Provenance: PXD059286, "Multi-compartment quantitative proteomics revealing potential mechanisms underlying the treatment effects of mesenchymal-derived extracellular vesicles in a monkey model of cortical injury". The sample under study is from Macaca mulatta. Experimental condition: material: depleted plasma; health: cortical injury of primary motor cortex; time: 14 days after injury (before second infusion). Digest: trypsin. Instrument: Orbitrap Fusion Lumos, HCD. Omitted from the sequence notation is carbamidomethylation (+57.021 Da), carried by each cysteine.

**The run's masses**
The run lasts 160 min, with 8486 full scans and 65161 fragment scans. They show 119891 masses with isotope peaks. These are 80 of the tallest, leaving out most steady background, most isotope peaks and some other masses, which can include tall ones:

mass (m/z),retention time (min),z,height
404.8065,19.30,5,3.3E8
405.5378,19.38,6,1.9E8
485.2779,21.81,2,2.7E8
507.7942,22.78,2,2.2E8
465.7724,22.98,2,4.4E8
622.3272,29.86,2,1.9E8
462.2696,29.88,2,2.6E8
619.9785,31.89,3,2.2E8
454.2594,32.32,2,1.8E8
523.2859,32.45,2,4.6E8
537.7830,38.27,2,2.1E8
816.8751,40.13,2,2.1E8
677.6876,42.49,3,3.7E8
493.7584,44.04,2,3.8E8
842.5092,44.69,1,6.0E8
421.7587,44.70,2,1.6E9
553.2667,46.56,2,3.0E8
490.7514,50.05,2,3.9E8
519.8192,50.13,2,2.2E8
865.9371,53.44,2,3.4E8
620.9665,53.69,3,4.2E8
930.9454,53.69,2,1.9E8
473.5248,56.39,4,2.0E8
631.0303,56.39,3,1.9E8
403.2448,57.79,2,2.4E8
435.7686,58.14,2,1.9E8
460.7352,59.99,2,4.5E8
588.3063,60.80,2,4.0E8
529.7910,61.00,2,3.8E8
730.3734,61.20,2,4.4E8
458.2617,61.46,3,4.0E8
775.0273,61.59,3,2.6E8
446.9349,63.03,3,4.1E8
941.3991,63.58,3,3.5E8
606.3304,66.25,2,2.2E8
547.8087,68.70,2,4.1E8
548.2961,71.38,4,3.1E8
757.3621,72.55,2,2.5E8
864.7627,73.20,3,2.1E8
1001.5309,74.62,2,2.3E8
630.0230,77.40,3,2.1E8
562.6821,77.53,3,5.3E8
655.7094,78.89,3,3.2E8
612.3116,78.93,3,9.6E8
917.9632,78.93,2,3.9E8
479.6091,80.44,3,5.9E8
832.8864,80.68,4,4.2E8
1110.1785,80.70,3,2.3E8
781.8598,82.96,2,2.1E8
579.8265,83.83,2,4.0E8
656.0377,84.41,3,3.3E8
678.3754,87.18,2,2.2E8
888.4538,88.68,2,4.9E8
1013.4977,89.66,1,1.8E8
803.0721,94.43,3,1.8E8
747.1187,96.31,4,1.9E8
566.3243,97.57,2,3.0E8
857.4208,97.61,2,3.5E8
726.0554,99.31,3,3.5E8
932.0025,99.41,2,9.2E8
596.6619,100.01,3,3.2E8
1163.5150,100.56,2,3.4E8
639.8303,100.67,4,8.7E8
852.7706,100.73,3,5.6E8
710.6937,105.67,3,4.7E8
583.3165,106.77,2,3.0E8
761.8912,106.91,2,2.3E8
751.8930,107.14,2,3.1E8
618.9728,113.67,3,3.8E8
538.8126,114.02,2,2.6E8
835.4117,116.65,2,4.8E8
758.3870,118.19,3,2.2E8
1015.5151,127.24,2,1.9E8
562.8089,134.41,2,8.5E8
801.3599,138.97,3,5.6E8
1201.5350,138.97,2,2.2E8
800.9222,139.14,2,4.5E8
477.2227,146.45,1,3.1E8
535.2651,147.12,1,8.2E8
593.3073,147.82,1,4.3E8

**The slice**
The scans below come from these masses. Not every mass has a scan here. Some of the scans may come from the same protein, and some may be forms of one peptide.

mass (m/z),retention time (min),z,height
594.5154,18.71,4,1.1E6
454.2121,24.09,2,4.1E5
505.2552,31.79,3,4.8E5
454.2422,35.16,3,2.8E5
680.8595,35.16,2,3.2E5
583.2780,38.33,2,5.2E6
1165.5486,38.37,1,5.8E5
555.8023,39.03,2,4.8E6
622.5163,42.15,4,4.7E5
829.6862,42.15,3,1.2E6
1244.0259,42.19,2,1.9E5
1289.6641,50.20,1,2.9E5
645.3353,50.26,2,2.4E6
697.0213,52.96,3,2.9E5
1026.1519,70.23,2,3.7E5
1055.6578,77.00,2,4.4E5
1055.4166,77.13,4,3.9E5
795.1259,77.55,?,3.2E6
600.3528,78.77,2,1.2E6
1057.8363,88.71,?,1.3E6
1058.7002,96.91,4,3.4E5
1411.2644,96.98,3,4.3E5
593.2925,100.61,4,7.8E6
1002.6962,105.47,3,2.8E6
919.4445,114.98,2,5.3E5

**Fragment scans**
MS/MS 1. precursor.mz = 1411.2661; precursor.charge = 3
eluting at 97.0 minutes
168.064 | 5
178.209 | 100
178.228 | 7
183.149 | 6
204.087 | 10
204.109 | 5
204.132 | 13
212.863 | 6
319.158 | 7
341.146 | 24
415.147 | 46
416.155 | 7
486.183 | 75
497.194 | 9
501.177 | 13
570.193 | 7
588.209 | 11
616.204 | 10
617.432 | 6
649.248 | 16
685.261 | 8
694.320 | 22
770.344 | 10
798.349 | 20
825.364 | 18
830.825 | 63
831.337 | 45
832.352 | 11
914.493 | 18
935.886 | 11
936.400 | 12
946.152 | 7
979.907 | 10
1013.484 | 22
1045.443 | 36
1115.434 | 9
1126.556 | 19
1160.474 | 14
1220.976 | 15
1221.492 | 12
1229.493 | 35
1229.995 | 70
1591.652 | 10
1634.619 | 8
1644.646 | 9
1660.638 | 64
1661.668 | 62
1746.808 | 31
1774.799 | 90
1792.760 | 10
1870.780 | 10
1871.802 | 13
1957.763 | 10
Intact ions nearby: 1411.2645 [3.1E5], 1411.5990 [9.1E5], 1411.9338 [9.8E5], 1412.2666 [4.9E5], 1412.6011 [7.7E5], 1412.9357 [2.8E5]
Suggested sequence: [-17.0265]-QSTDAYPDLRSCVNAIPDQCSPLPCNEDGYMSCKDGK
P(correct): 0.90
Source protein: Vitamin K-dependent protein S (PROS1, Q28520)
Peak identities: 204.132 = y2, 319.158 = y3, 694.320 = y6, 825.364 = y7, 1045.443 = y9, 1160.474 = y10, 1660.638 = y14, 830.825 = y14^2+, 1870.780 = y16, 935.886 = y16^2+, 1229.493 = y21^2+, 415.147 = b4, 486.183 = b5, 649.248 = b6, 1774.799 = b16, 1220.976 = y21-NH3^2+, 1746.808 = a16, 341.146 = int. PDQ, 501.177 = int. PDQC, 588.209 = int. PDQCS, 616.204 = int. PCNED, 685.261 = int. PDQCSP, 1229.995 = y21^2+ iso1

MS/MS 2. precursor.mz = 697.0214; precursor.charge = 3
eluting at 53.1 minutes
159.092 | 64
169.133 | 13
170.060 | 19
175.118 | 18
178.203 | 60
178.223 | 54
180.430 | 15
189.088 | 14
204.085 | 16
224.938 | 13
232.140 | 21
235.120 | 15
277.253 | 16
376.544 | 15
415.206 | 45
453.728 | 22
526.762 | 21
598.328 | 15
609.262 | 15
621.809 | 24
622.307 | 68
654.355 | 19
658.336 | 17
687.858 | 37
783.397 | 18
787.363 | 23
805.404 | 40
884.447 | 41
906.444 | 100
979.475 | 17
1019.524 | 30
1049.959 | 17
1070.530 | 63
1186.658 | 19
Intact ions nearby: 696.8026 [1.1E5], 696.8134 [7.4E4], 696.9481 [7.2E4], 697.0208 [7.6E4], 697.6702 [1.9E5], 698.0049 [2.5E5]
Suggested sequence: LARPSEETWITCDNKIR
P(correct): 0.90
Source protein: Scavenger receptor cysteine-rich type 1 protein M130 (CD163, F7DAU3)
Peak identities: 175.118 = y1, 805.404 = y6, 906.444 = y7, 453.728 = y7^2+, 1019.524 = y8, 654.355 = b6, 783.397 = b7, 884.447 = b8, 1070.530 = b9, 979.475 = y16-H2O^2+, 526.762 = b9-H2O^2+, 159.092 = Imm-W

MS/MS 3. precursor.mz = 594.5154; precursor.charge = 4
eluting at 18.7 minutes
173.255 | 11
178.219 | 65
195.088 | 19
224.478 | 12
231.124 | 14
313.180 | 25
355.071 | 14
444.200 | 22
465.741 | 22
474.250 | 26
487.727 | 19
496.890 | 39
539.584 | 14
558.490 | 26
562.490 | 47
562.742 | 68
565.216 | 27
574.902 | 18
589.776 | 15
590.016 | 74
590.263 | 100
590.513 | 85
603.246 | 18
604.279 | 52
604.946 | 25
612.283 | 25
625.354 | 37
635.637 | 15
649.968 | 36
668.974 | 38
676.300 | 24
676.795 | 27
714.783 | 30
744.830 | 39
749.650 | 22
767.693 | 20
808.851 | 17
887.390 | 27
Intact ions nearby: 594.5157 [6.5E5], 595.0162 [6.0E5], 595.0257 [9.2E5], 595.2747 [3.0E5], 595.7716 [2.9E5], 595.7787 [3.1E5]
Suggested sequence: unassigned

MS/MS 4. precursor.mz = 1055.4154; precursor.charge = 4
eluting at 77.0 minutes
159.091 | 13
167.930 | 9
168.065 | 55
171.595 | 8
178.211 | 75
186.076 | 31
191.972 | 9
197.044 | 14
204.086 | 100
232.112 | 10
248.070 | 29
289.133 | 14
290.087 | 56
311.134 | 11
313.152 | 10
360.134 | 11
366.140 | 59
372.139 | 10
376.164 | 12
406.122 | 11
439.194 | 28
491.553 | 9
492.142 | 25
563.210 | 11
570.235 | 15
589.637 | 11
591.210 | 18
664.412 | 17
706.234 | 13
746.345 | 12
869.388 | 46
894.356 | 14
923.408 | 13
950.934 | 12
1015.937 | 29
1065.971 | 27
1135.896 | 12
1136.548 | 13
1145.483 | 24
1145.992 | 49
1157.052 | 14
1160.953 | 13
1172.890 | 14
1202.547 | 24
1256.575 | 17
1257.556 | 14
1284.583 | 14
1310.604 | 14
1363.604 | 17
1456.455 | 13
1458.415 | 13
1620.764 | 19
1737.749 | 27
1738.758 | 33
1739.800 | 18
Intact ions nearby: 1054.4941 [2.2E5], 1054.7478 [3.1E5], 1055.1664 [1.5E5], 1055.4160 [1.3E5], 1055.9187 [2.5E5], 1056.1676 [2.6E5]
Suggested sequence: SCEDVDECSENM[+15.9949]CAQLCVNYPGGYTCYCDGKKGFK via the M+1 peak
P(correct): 0.50
Source protein: Vitamin K-dependent protein S (PROS1, Q28520), if the peptide is right
Peak identities: 664.412 = y6, 1363.604 = y11, 1737.749 = y15, 869.388 = y15^2+, 950.934 = y16^2+, 248.070 = b2, 492.142 = b4, 591.210 = b5, 706.234 = b6, 1284.583 = y22-H2O^2+, 563.210 = a5, 1738.758 = y15 iso1

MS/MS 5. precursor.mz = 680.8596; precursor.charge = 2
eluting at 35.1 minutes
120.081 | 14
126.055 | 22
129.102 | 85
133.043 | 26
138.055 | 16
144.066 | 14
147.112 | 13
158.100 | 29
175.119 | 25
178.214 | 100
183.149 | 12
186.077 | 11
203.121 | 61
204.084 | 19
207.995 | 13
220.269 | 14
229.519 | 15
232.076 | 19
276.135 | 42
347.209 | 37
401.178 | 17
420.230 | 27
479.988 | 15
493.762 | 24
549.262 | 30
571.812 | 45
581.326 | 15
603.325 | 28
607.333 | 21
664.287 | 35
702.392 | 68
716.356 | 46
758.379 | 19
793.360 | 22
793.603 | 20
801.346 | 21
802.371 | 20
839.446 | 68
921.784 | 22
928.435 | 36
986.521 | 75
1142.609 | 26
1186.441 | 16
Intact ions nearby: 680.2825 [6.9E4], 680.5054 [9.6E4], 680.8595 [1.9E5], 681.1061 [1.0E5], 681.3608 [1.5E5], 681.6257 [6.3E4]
Suggested sequence: FAGVFHVEKNGR
P(correct): 0.99
Source protein: CD44 antigen (CD44, F6ZDZ8)
Peak identities: 175.119 = y1, 603.325 = y5, 702.392 = y6, 839.446 = y7, 420.230 = y7^2+, 986.521 = y8, 493.762 = y8^2+, 1142.609 = y10, 571.812 = y10^2+, 607.333 = y11^2+, 276.135 = b3, 120.081 = Imm-F

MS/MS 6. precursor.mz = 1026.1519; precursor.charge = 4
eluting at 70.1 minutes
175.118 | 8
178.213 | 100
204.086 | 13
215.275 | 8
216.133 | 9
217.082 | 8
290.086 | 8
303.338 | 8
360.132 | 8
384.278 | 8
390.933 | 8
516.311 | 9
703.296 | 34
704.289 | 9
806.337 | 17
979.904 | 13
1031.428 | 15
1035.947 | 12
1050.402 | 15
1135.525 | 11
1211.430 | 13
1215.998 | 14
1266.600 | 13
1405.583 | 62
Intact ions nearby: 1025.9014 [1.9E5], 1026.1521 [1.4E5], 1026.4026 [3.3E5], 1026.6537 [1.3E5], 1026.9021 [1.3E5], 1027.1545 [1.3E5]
Suggested sequence: SKSCEDVDECSENM[+15.9949]CAQLCVNYPGGYTCYCDGKK via the M+1 peak
P(correct): 0.60
Source protein: Vitamin K-dependent protein S (PROS1, Q28520), if the peptide is right
Peak identities: 1031.428 = y8, 1405.583 = y12, 703.296 = y12^2+, 216.133 = b2, 806.337 = b7, 1050.402 = b9, 360.132 = int. CAQ

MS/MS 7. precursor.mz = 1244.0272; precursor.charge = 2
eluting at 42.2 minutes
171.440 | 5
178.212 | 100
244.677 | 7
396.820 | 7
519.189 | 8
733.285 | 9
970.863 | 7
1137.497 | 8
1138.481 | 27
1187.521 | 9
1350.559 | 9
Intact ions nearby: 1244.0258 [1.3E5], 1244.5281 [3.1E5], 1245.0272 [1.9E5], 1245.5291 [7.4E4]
Suggested sequence: DCKDVDECSLKPNMCGTAVCK
P(correct): 0.60
Source protein: Vitamin K-dependent protein S (PROS1, Q28520), if the peptide is right
Peak identities: 1137.497 = y10, 519.189 = b4, 733.285 = b6, 1350.559 = b11

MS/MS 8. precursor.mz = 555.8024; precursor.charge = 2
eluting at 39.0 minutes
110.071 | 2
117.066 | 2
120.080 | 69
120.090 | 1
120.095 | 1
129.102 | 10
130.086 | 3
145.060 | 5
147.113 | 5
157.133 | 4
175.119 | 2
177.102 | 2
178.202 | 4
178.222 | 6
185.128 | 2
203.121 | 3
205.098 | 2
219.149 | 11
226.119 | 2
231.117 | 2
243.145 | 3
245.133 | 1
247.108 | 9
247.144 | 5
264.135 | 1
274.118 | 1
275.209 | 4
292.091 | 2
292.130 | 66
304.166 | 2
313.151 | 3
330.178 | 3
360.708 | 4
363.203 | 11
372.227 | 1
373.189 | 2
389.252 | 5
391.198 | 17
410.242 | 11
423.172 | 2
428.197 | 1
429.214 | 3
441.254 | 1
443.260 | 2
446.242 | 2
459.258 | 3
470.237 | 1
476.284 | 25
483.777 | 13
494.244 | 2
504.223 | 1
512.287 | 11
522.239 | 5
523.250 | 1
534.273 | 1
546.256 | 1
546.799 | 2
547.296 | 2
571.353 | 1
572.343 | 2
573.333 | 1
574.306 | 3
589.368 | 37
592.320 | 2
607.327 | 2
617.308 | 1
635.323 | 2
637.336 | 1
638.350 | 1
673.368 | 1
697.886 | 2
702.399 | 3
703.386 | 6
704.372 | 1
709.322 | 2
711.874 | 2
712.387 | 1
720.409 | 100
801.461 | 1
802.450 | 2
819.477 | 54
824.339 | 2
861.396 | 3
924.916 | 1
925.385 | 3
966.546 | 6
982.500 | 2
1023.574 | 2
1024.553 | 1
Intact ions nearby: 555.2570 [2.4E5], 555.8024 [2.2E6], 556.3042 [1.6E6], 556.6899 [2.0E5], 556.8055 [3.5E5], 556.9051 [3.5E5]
Suggested sequence: SGFVMLSNKK
P(correct): 0.99
Source protein: Vitamin K-dependent protein S (PROS1, Q28520)
Peak identities: 147.113 = y1, 275.209 = y2, 389.252 = y3, 476.284 = y4, 589.368 = y5, 720.409 = y6, 360.708 = y6^2+, 819.477 = y7, 410.242 = y7^2+, 966.546 = y8, 483.777 = y8^2+, 1023.574 = y9, 512.287 = y9^2+, 145.060 = b2, 292.130 = b3, 391.198 = b4, 522.239 = b5, 635.323 = b6, 129.102 = y1-H2O, 130.086 = y1-NH3, 372.227 = y3-NH3, 459.258 = y4-NH3, 571.353 = y5-H2O, 572.343 = y5-NH3, 702.399 = y6-H2O, 703.386 = y6-NH3, 801.461 = y7-H2O, 802.450 = y7-NH3, 274.118 = b3-H2O, 373.189 = b4-H2O, 617.308 = b6-H2O, 117.066 = a2, 264.135 = a3, 363.203 = a4, 494.244 = a5, 607.327 = a6, 546.799 = precursor-H2O^2+, 547.296 = precursor-NH3^2+, 177.102 = int. GF-CO, 203.121 = int. VM-CO, 205.098 = int. GF, 219.149 = int. FV-CO, 231.117 = int. VM, 243.145 = int. NK, 245.133 = int. ML, 247.144 = int. FV, 304.166 = int. GFV, 330.178 = int. SNK, 443.260 = int. LSNK, 120.080 = Imm-F

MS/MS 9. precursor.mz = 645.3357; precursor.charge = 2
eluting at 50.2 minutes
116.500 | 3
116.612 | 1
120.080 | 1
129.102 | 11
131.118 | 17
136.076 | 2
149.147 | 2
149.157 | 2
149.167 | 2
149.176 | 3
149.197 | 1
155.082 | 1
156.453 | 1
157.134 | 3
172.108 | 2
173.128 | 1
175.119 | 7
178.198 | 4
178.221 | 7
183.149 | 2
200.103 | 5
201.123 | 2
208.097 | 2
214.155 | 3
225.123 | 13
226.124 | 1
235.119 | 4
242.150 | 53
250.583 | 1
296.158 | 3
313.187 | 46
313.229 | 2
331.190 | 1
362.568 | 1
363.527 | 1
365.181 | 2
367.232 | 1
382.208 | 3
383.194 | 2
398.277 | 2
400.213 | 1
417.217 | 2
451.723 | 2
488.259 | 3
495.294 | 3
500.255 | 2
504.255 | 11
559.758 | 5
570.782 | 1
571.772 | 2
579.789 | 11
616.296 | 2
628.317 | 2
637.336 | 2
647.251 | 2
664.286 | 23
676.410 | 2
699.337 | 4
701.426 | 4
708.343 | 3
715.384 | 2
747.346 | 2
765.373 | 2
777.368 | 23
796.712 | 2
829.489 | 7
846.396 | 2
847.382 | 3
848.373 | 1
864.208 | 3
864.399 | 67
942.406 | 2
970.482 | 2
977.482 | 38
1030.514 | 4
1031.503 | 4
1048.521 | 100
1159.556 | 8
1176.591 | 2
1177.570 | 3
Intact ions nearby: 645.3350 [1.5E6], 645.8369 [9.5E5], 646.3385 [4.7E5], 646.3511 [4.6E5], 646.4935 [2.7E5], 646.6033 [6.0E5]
Suggested sequence: IQALSLCSNQR
P(correct): 0.99
Source protein: a variant or close relative of Vitamin K-dependent protein S (PROS1, Q28520)
Peak identities: 175.119 = y1, 417.217 = y3, 504.255 = y4, 664.286 = y5, 777.368 = y6, 864.399 = y7, 977.482 = y8, 1048.521 = y9, 242.150 = b2, 313.187 = b3, 647.251 = y5-NH3, 846.396 = y7-H2O, 1030.514 = y9-H2O, 1031.503 = y9-NH3, 1159.556 = y10-NH3, 579.789 = y10-H2O^2+, 225.123 = b2-NH3, 296.158 = b3-NH3, 495.294 = b5-H2O, 214.155 = a2, 172.108 = int. QA-CO, 173.128 = int. LS-CO, 200.103 = int. QA, 201.123 = int. LS

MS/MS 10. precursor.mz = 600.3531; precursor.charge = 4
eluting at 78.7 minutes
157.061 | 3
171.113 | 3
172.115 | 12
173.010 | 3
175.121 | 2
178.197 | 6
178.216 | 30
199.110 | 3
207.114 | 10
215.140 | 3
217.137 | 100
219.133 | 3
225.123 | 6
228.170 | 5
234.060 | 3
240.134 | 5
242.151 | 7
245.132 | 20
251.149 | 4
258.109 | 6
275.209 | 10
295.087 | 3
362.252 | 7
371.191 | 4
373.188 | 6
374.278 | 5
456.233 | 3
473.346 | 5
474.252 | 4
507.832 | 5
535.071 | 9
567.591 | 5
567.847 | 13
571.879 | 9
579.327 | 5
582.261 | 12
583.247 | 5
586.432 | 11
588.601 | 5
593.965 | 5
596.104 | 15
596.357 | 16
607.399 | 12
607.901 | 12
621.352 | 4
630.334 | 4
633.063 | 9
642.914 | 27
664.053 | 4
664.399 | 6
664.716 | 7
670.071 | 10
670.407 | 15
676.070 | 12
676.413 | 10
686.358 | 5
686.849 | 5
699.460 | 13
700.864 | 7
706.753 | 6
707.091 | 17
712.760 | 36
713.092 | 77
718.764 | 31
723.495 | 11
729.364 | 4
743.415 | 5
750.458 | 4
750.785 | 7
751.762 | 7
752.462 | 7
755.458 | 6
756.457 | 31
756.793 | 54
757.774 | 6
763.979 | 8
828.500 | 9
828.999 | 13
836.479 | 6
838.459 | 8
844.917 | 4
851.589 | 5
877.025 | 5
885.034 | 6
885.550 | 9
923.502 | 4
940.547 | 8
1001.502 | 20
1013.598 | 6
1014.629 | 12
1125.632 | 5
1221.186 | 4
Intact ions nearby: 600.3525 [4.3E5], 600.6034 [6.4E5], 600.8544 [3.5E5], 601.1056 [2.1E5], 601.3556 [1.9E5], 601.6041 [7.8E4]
Suggested sequence: no peptide assigned

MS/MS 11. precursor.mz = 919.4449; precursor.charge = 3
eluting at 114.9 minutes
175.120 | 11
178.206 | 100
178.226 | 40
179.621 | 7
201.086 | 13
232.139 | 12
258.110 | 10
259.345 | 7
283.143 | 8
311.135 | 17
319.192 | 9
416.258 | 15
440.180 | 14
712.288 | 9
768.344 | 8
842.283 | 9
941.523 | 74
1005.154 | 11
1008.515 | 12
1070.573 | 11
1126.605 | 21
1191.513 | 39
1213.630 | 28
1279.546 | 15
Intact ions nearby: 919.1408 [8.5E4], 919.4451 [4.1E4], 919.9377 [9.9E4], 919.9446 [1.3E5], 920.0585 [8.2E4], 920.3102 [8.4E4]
Suggested sequence: not identified

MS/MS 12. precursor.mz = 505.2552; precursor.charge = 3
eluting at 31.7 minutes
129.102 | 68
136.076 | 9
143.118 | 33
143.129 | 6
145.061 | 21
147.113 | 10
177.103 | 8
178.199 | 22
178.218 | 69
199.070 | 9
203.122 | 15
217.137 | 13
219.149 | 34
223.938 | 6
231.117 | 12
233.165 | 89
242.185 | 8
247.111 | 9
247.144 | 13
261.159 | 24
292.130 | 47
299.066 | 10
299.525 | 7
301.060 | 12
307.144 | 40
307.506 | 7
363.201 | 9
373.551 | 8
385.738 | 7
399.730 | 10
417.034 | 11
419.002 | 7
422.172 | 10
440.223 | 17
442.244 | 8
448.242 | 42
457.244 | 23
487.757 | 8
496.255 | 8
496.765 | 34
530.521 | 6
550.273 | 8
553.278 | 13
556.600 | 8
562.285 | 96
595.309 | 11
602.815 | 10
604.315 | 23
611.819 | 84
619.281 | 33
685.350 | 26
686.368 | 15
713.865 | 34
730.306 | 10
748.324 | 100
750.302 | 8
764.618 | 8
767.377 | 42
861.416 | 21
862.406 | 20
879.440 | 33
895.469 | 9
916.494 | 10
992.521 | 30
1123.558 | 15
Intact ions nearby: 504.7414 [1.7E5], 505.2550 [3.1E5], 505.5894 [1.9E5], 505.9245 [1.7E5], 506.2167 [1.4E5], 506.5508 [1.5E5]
Compared with scan 8, this peptide measures about 403.15 Da heavier. Recurring here: scan 8's b2, b3 and y1. Moved by the same mass, divided by the ion's charge: that scan's y4 to 879.440 (y7 here), y5 to 992.521 (y8 here), y6 to 1123.558 (y9 here), y6^2+ to 562.285 (y9^2+ here), y7^2+ to 611.819 (y10^2+ here).
Suggested sequence: SGFVMLSNKKDCK
P(correct): 0.99
Source protein: Vitamin K-dependent protein S (PROS1, Q28520)
Peak identities: 147.113 = y1, 307.144 = y2, 422.172 = y3, 550.273 = y4, 879.440 = y7, 440.223 = y7^2+, 992.521 = y8, 496.765 = y8^2+, 1123.558 = y9, 562.285 = y9^2+, 611.819 = y10^2+, 685.350 = y11^2+, 713.865 = y12^2+, 145.061 = b2, 292.130 = b3, 604.315 = b11^2+, 129.102 = y1-H2O, 861.416 = y7-H2O, 862.406 = y7-NH3, 487.757 = y8-H2O^2+, 553.278 = y9-H2O^2+, 602.815 = y10-H2O^2+, 595.309 = b11-H2O^2+, 203.122 = int. VM-CO, 219.149 = int. FV-CO, 231.117 = int. VM, 247.144 = int. FV

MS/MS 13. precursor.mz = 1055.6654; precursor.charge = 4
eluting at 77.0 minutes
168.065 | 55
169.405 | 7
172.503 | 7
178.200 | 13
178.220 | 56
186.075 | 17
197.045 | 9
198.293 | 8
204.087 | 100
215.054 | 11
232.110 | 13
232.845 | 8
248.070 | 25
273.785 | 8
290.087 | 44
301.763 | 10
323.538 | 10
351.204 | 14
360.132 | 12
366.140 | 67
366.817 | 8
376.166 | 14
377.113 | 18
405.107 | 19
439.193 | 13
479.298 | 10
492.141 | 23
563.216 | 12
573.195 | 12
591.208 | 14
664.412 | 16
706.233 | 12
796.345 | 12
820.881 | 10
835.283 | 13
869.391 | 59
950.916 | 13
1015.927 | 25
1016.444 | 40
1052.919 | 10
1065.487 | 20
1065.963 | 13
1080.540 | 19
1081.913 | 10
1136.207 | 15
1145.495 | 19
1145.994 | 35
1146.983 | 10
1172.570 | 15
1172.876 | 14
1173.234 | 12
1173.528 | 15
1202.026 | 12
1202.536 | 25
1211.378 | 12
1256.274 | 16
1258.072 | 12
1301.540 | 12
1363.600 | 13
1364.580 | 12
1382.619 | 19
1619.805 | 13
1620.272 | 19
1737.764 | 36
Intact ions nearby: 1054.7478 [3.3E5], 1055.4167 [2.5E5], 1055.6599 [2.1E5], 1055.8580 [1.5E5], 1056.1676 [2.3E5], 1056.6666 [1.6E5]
Suggested sequence: SCEDVDECSENM[+15.9949]CAQLCVNYPGGYTCYCDGKKGFK via the M+2 peak
P(correct): 0.75
Next best: SCEDVDECSEN[+0.9840]M[+15.9949]CAQLCVNYPGGYTCYCDGKKGFK via the M+1 peak 0.10
Source protein: Vitamin K-dependent protein S (PROS1, Q28520)
Peak identities (best match): 351.204 = y3, 479.298 = y4, 664.412 = y6, 1363.600 = y11, 1737.764 = y15, 869.391 = y15^2+, 950.916 = y16^2+, 796.345 = y20^3+, 1258.072 = y21^2+, 248.070 = b2, 377.113 = b3, 492.141 = b4, 591.208 = b5, 706.233 = b6, 835.283 = b7, 1211.378 = b10, 1364.580 = y23-H2O^2+, 573.195 = b5-H2O, 563.216 = a5, 360.132 = int. CAQ, 405.107 = int. CED

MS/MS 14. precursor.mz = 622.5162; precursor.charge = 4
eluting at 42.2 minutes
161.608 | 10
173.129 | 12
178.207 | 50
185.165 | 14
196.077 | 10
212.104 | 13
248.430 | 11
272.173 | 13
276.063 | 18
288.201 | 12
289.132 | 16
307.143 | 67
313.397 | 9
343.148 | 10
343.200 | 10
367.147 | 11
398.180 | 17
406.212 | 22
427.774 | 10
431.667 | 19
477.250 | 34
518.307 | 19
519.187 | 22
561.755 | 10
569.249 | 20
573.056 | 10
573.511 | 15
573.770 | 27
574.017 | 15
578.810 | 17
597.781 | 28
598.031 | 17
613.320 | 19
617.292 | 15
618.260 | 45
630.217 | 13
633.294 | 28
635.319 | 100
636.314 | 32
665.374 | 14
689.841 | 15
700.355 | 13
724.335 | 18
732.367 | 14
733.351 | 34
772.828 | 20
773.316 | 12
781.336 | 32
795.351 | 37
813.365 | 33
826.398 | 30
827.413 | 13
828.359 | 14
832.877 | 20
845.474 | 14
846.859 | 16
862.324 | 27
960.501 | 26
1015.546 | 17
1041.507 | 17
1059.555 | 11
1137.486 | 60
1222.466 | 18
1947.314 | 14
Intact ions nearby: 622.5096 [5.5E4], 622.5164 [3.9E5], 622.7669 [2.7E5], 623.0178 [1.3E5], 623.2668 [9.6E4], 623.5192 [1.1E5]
Suggested sequence: DCKDVDECSLKPNMCGTAVCK
P(correct): 0.99
Source protein: Vitamin K-dependent protein S (PROS1, Q28520)
Peak identities: 307.143 = y2, 406.212 = y3, 477.250 = y4, 635.319 = y6, 795.351 = y7, 398.180 = y7^2+, 1137.486 = y10, 569.249 = y10^2+, 633.294 = y11^2+, 689.841 = y12^2+, 733.351 = y13^2+, 813.365 = y14^2+, 276.063 = b2, 519.187 = b4, 618.260 = b5, 367.147 = b6^2+, 862.324 = b7, 431.667 = b7^2+, 1222.466 = b10, 781.336 = b13^2+, 846.859 = b14^2+, 289.132 = y2-H2O, 772.828 = b13-NH3^2+, 212.104 = int. PN, 343.200 = int. KDV

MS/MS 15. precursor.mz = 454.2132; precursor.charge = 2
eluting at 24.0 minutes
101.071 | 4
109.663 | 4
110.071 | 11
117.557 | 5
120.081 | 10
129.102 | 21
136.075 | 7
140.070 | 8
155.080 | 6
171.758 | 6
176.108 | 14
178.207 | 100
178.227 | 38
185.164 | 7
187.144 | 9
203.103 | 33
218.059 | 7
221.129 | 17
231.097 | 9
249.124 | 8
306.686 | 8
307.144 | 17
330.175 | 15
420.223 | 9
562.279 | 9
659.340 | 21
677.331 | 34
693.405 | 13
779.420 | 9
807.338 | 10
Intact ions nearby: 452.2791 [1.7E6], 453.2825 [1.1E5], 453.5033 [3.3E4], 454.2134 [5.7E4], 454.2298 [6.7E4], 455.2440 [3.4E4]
Suggested sequence: TEAADLCK
P(correct): 0.45
Source protein: CD44 antigen (CD44, F6ZDZ8), if the peptide is right
Peak identities: 307.144 = y2, 420.223 = y3, 677.331 = y6, 231.097 = b2, 129.102 = y1-H2O, 203.103 = a2

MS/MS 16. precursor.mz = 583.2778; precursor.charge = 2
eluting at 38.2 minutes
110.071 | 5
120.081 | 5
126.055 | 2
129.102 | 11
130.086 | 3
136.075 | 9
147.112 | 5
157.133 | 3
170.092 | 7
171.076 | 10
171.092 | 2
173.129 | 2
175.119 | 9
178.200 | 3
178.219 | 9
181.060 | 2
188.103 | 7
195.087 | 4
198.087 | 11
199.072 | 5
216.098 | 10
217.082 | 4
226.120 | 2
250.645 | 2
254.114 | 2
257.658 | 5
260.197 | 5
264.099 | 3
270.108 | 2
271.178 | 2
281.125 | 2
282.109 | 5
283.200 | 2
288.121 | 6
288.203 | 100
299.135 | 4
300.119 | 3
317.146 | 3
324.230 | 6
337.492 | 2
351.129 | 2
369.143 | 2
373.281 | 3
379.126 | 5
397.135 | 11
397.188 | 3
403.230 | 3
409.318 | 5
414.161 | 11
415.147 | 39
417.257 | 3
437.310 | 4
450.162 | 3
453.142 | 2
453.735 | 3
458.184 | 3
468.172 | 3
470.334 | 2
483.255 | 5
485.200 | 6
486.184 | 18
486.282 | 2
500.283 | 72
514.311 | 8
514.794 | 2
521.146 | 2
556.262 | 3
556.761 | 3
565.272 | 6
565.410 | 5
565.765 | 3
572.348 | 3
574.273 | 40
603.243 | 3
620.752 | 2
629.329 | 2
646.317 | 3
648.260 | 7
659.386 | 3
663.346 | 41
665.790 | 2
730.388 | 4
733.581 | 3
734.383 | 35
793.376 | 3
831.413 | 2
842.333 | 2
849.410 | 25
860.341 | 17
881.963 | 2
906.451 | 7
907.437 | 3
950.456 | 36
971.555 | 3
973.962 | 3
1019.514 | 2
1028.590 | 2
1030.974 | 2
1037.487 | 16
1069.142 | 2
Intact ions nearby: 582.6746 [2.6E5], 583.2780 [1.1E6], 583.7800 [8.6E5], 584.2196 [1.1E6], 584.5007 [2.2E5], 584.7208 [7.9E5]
Suggested sequence: QSTDAYPDLR
P(correct): 0.99
Source protein: Vitamin K-dependent protein S (PROS1, Q28520)
Peak identities: 175.119 = y1, 288.203 = y2, 403.230 = y3, 500.283 = y4, 663.346 = y5, 734.383 = y6, 849.410 = y7, 950.456 = y8, 1037.487 = y9, 216.098 = b2, 317.146 = b3, 271.178 = y2-NH3, 483.255 = y4-NH3, 646.317 = y5-NH3, 198.087 = b2-H2O, 199.072 = b2-NH3, 299.135 = b3-H2O, 300.119 = b3-NH3, 414.161 = b4-H2O, 415.147 = b4-NH3, 485.200 = b5-H2O, 486.184 = b5-NH3, 648.260 = b6-H2O, 860.341 = b8-H2O, 188.103 = a2, 574.273 = precursor-H2O^2+, 217.082 = int. TD, 270.108 = int. TDA-H2O, 288.121 = int. TDA, 136.075 = Imm-Y

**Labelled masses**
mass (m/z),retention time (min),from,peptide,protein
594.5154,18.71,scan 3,no label,-
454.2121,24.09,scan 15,TEAADLCK (only a guess),"CD44, if the peptide is right"
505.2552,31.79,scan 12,SGFVMLSNKKDCK,PROS1
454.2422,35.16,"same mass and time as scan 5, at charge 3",FAGVFHVEKNGR,CD44
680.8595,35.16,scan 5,FAGVFHVEKNGR,CD44
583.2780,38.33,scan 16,QSTDAYPDLR,PROS1
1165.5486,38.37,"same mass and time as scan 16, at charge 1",QSTDAYPDLR,PROS1
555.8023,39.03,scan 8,SGFVMLSNKK,PROS1
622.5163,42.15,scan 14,DCKDVDECSLKPNMCGTAVCK,PROS1
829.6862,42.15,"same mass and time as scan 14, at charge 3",DCKDVDECSLKPNMCGTAVCK,PROS1
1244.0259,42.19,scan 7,DCKDVDECSLKPNMCGTAVCK (uncertain),"PROS1, if the peptide is right"
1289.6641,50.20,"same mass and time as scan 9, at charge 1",IQALSLCSNQR,a variant or close relative of PROS1
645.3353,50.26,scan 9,IQALSLCSNQR,a variant or close relative of PROS1
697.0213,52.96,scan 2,LARPSEETWITCDNKIR,CD163
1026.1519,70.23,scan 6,SKSCEDVDECSENM[+15.9949]CAQLCVNYPGGYTCYCDGKK via the M+1 peak (uncertain),"PROS1, if the peptide is right"
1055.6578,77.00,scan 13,SCEDVDECSENM[+15.9949]CAQLCVNYPGGYTCYCDGKKGFK via the M+2 peak (uncertain),PROS1
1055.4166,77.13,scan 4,SCEDVDECSENM[+15.9949]CAQLCVNYPGGYTCYCDGKKGFK via the M+1 peak (uncertain),"PROS1, if the peptide is right"
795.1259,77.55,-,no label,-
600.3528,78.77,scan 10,no label,-
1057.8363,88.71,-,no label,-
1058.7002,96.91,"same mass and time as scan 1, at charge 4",[-17.0265]-QSTDAYPDLRSCVNAIPDQCSPLPCNEDGYMSCKDGK,PROS1
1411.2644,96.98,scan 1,[-17.0265]-QSTDAYPDLRSCVNAIPDQCSPLPCNEDGYMSCKDGK,PROS1
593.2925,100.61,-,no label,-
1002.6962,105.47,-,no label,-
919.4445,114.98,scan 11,no label,-

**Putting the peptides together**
- Scans 1, 8, 9, 12, 13, 14 and 16: 7 peptides of Vitamin K-dependent protein S (PROS1, Q28520) or of its close relatives. Scans 4, 6 and 7 may belong here too.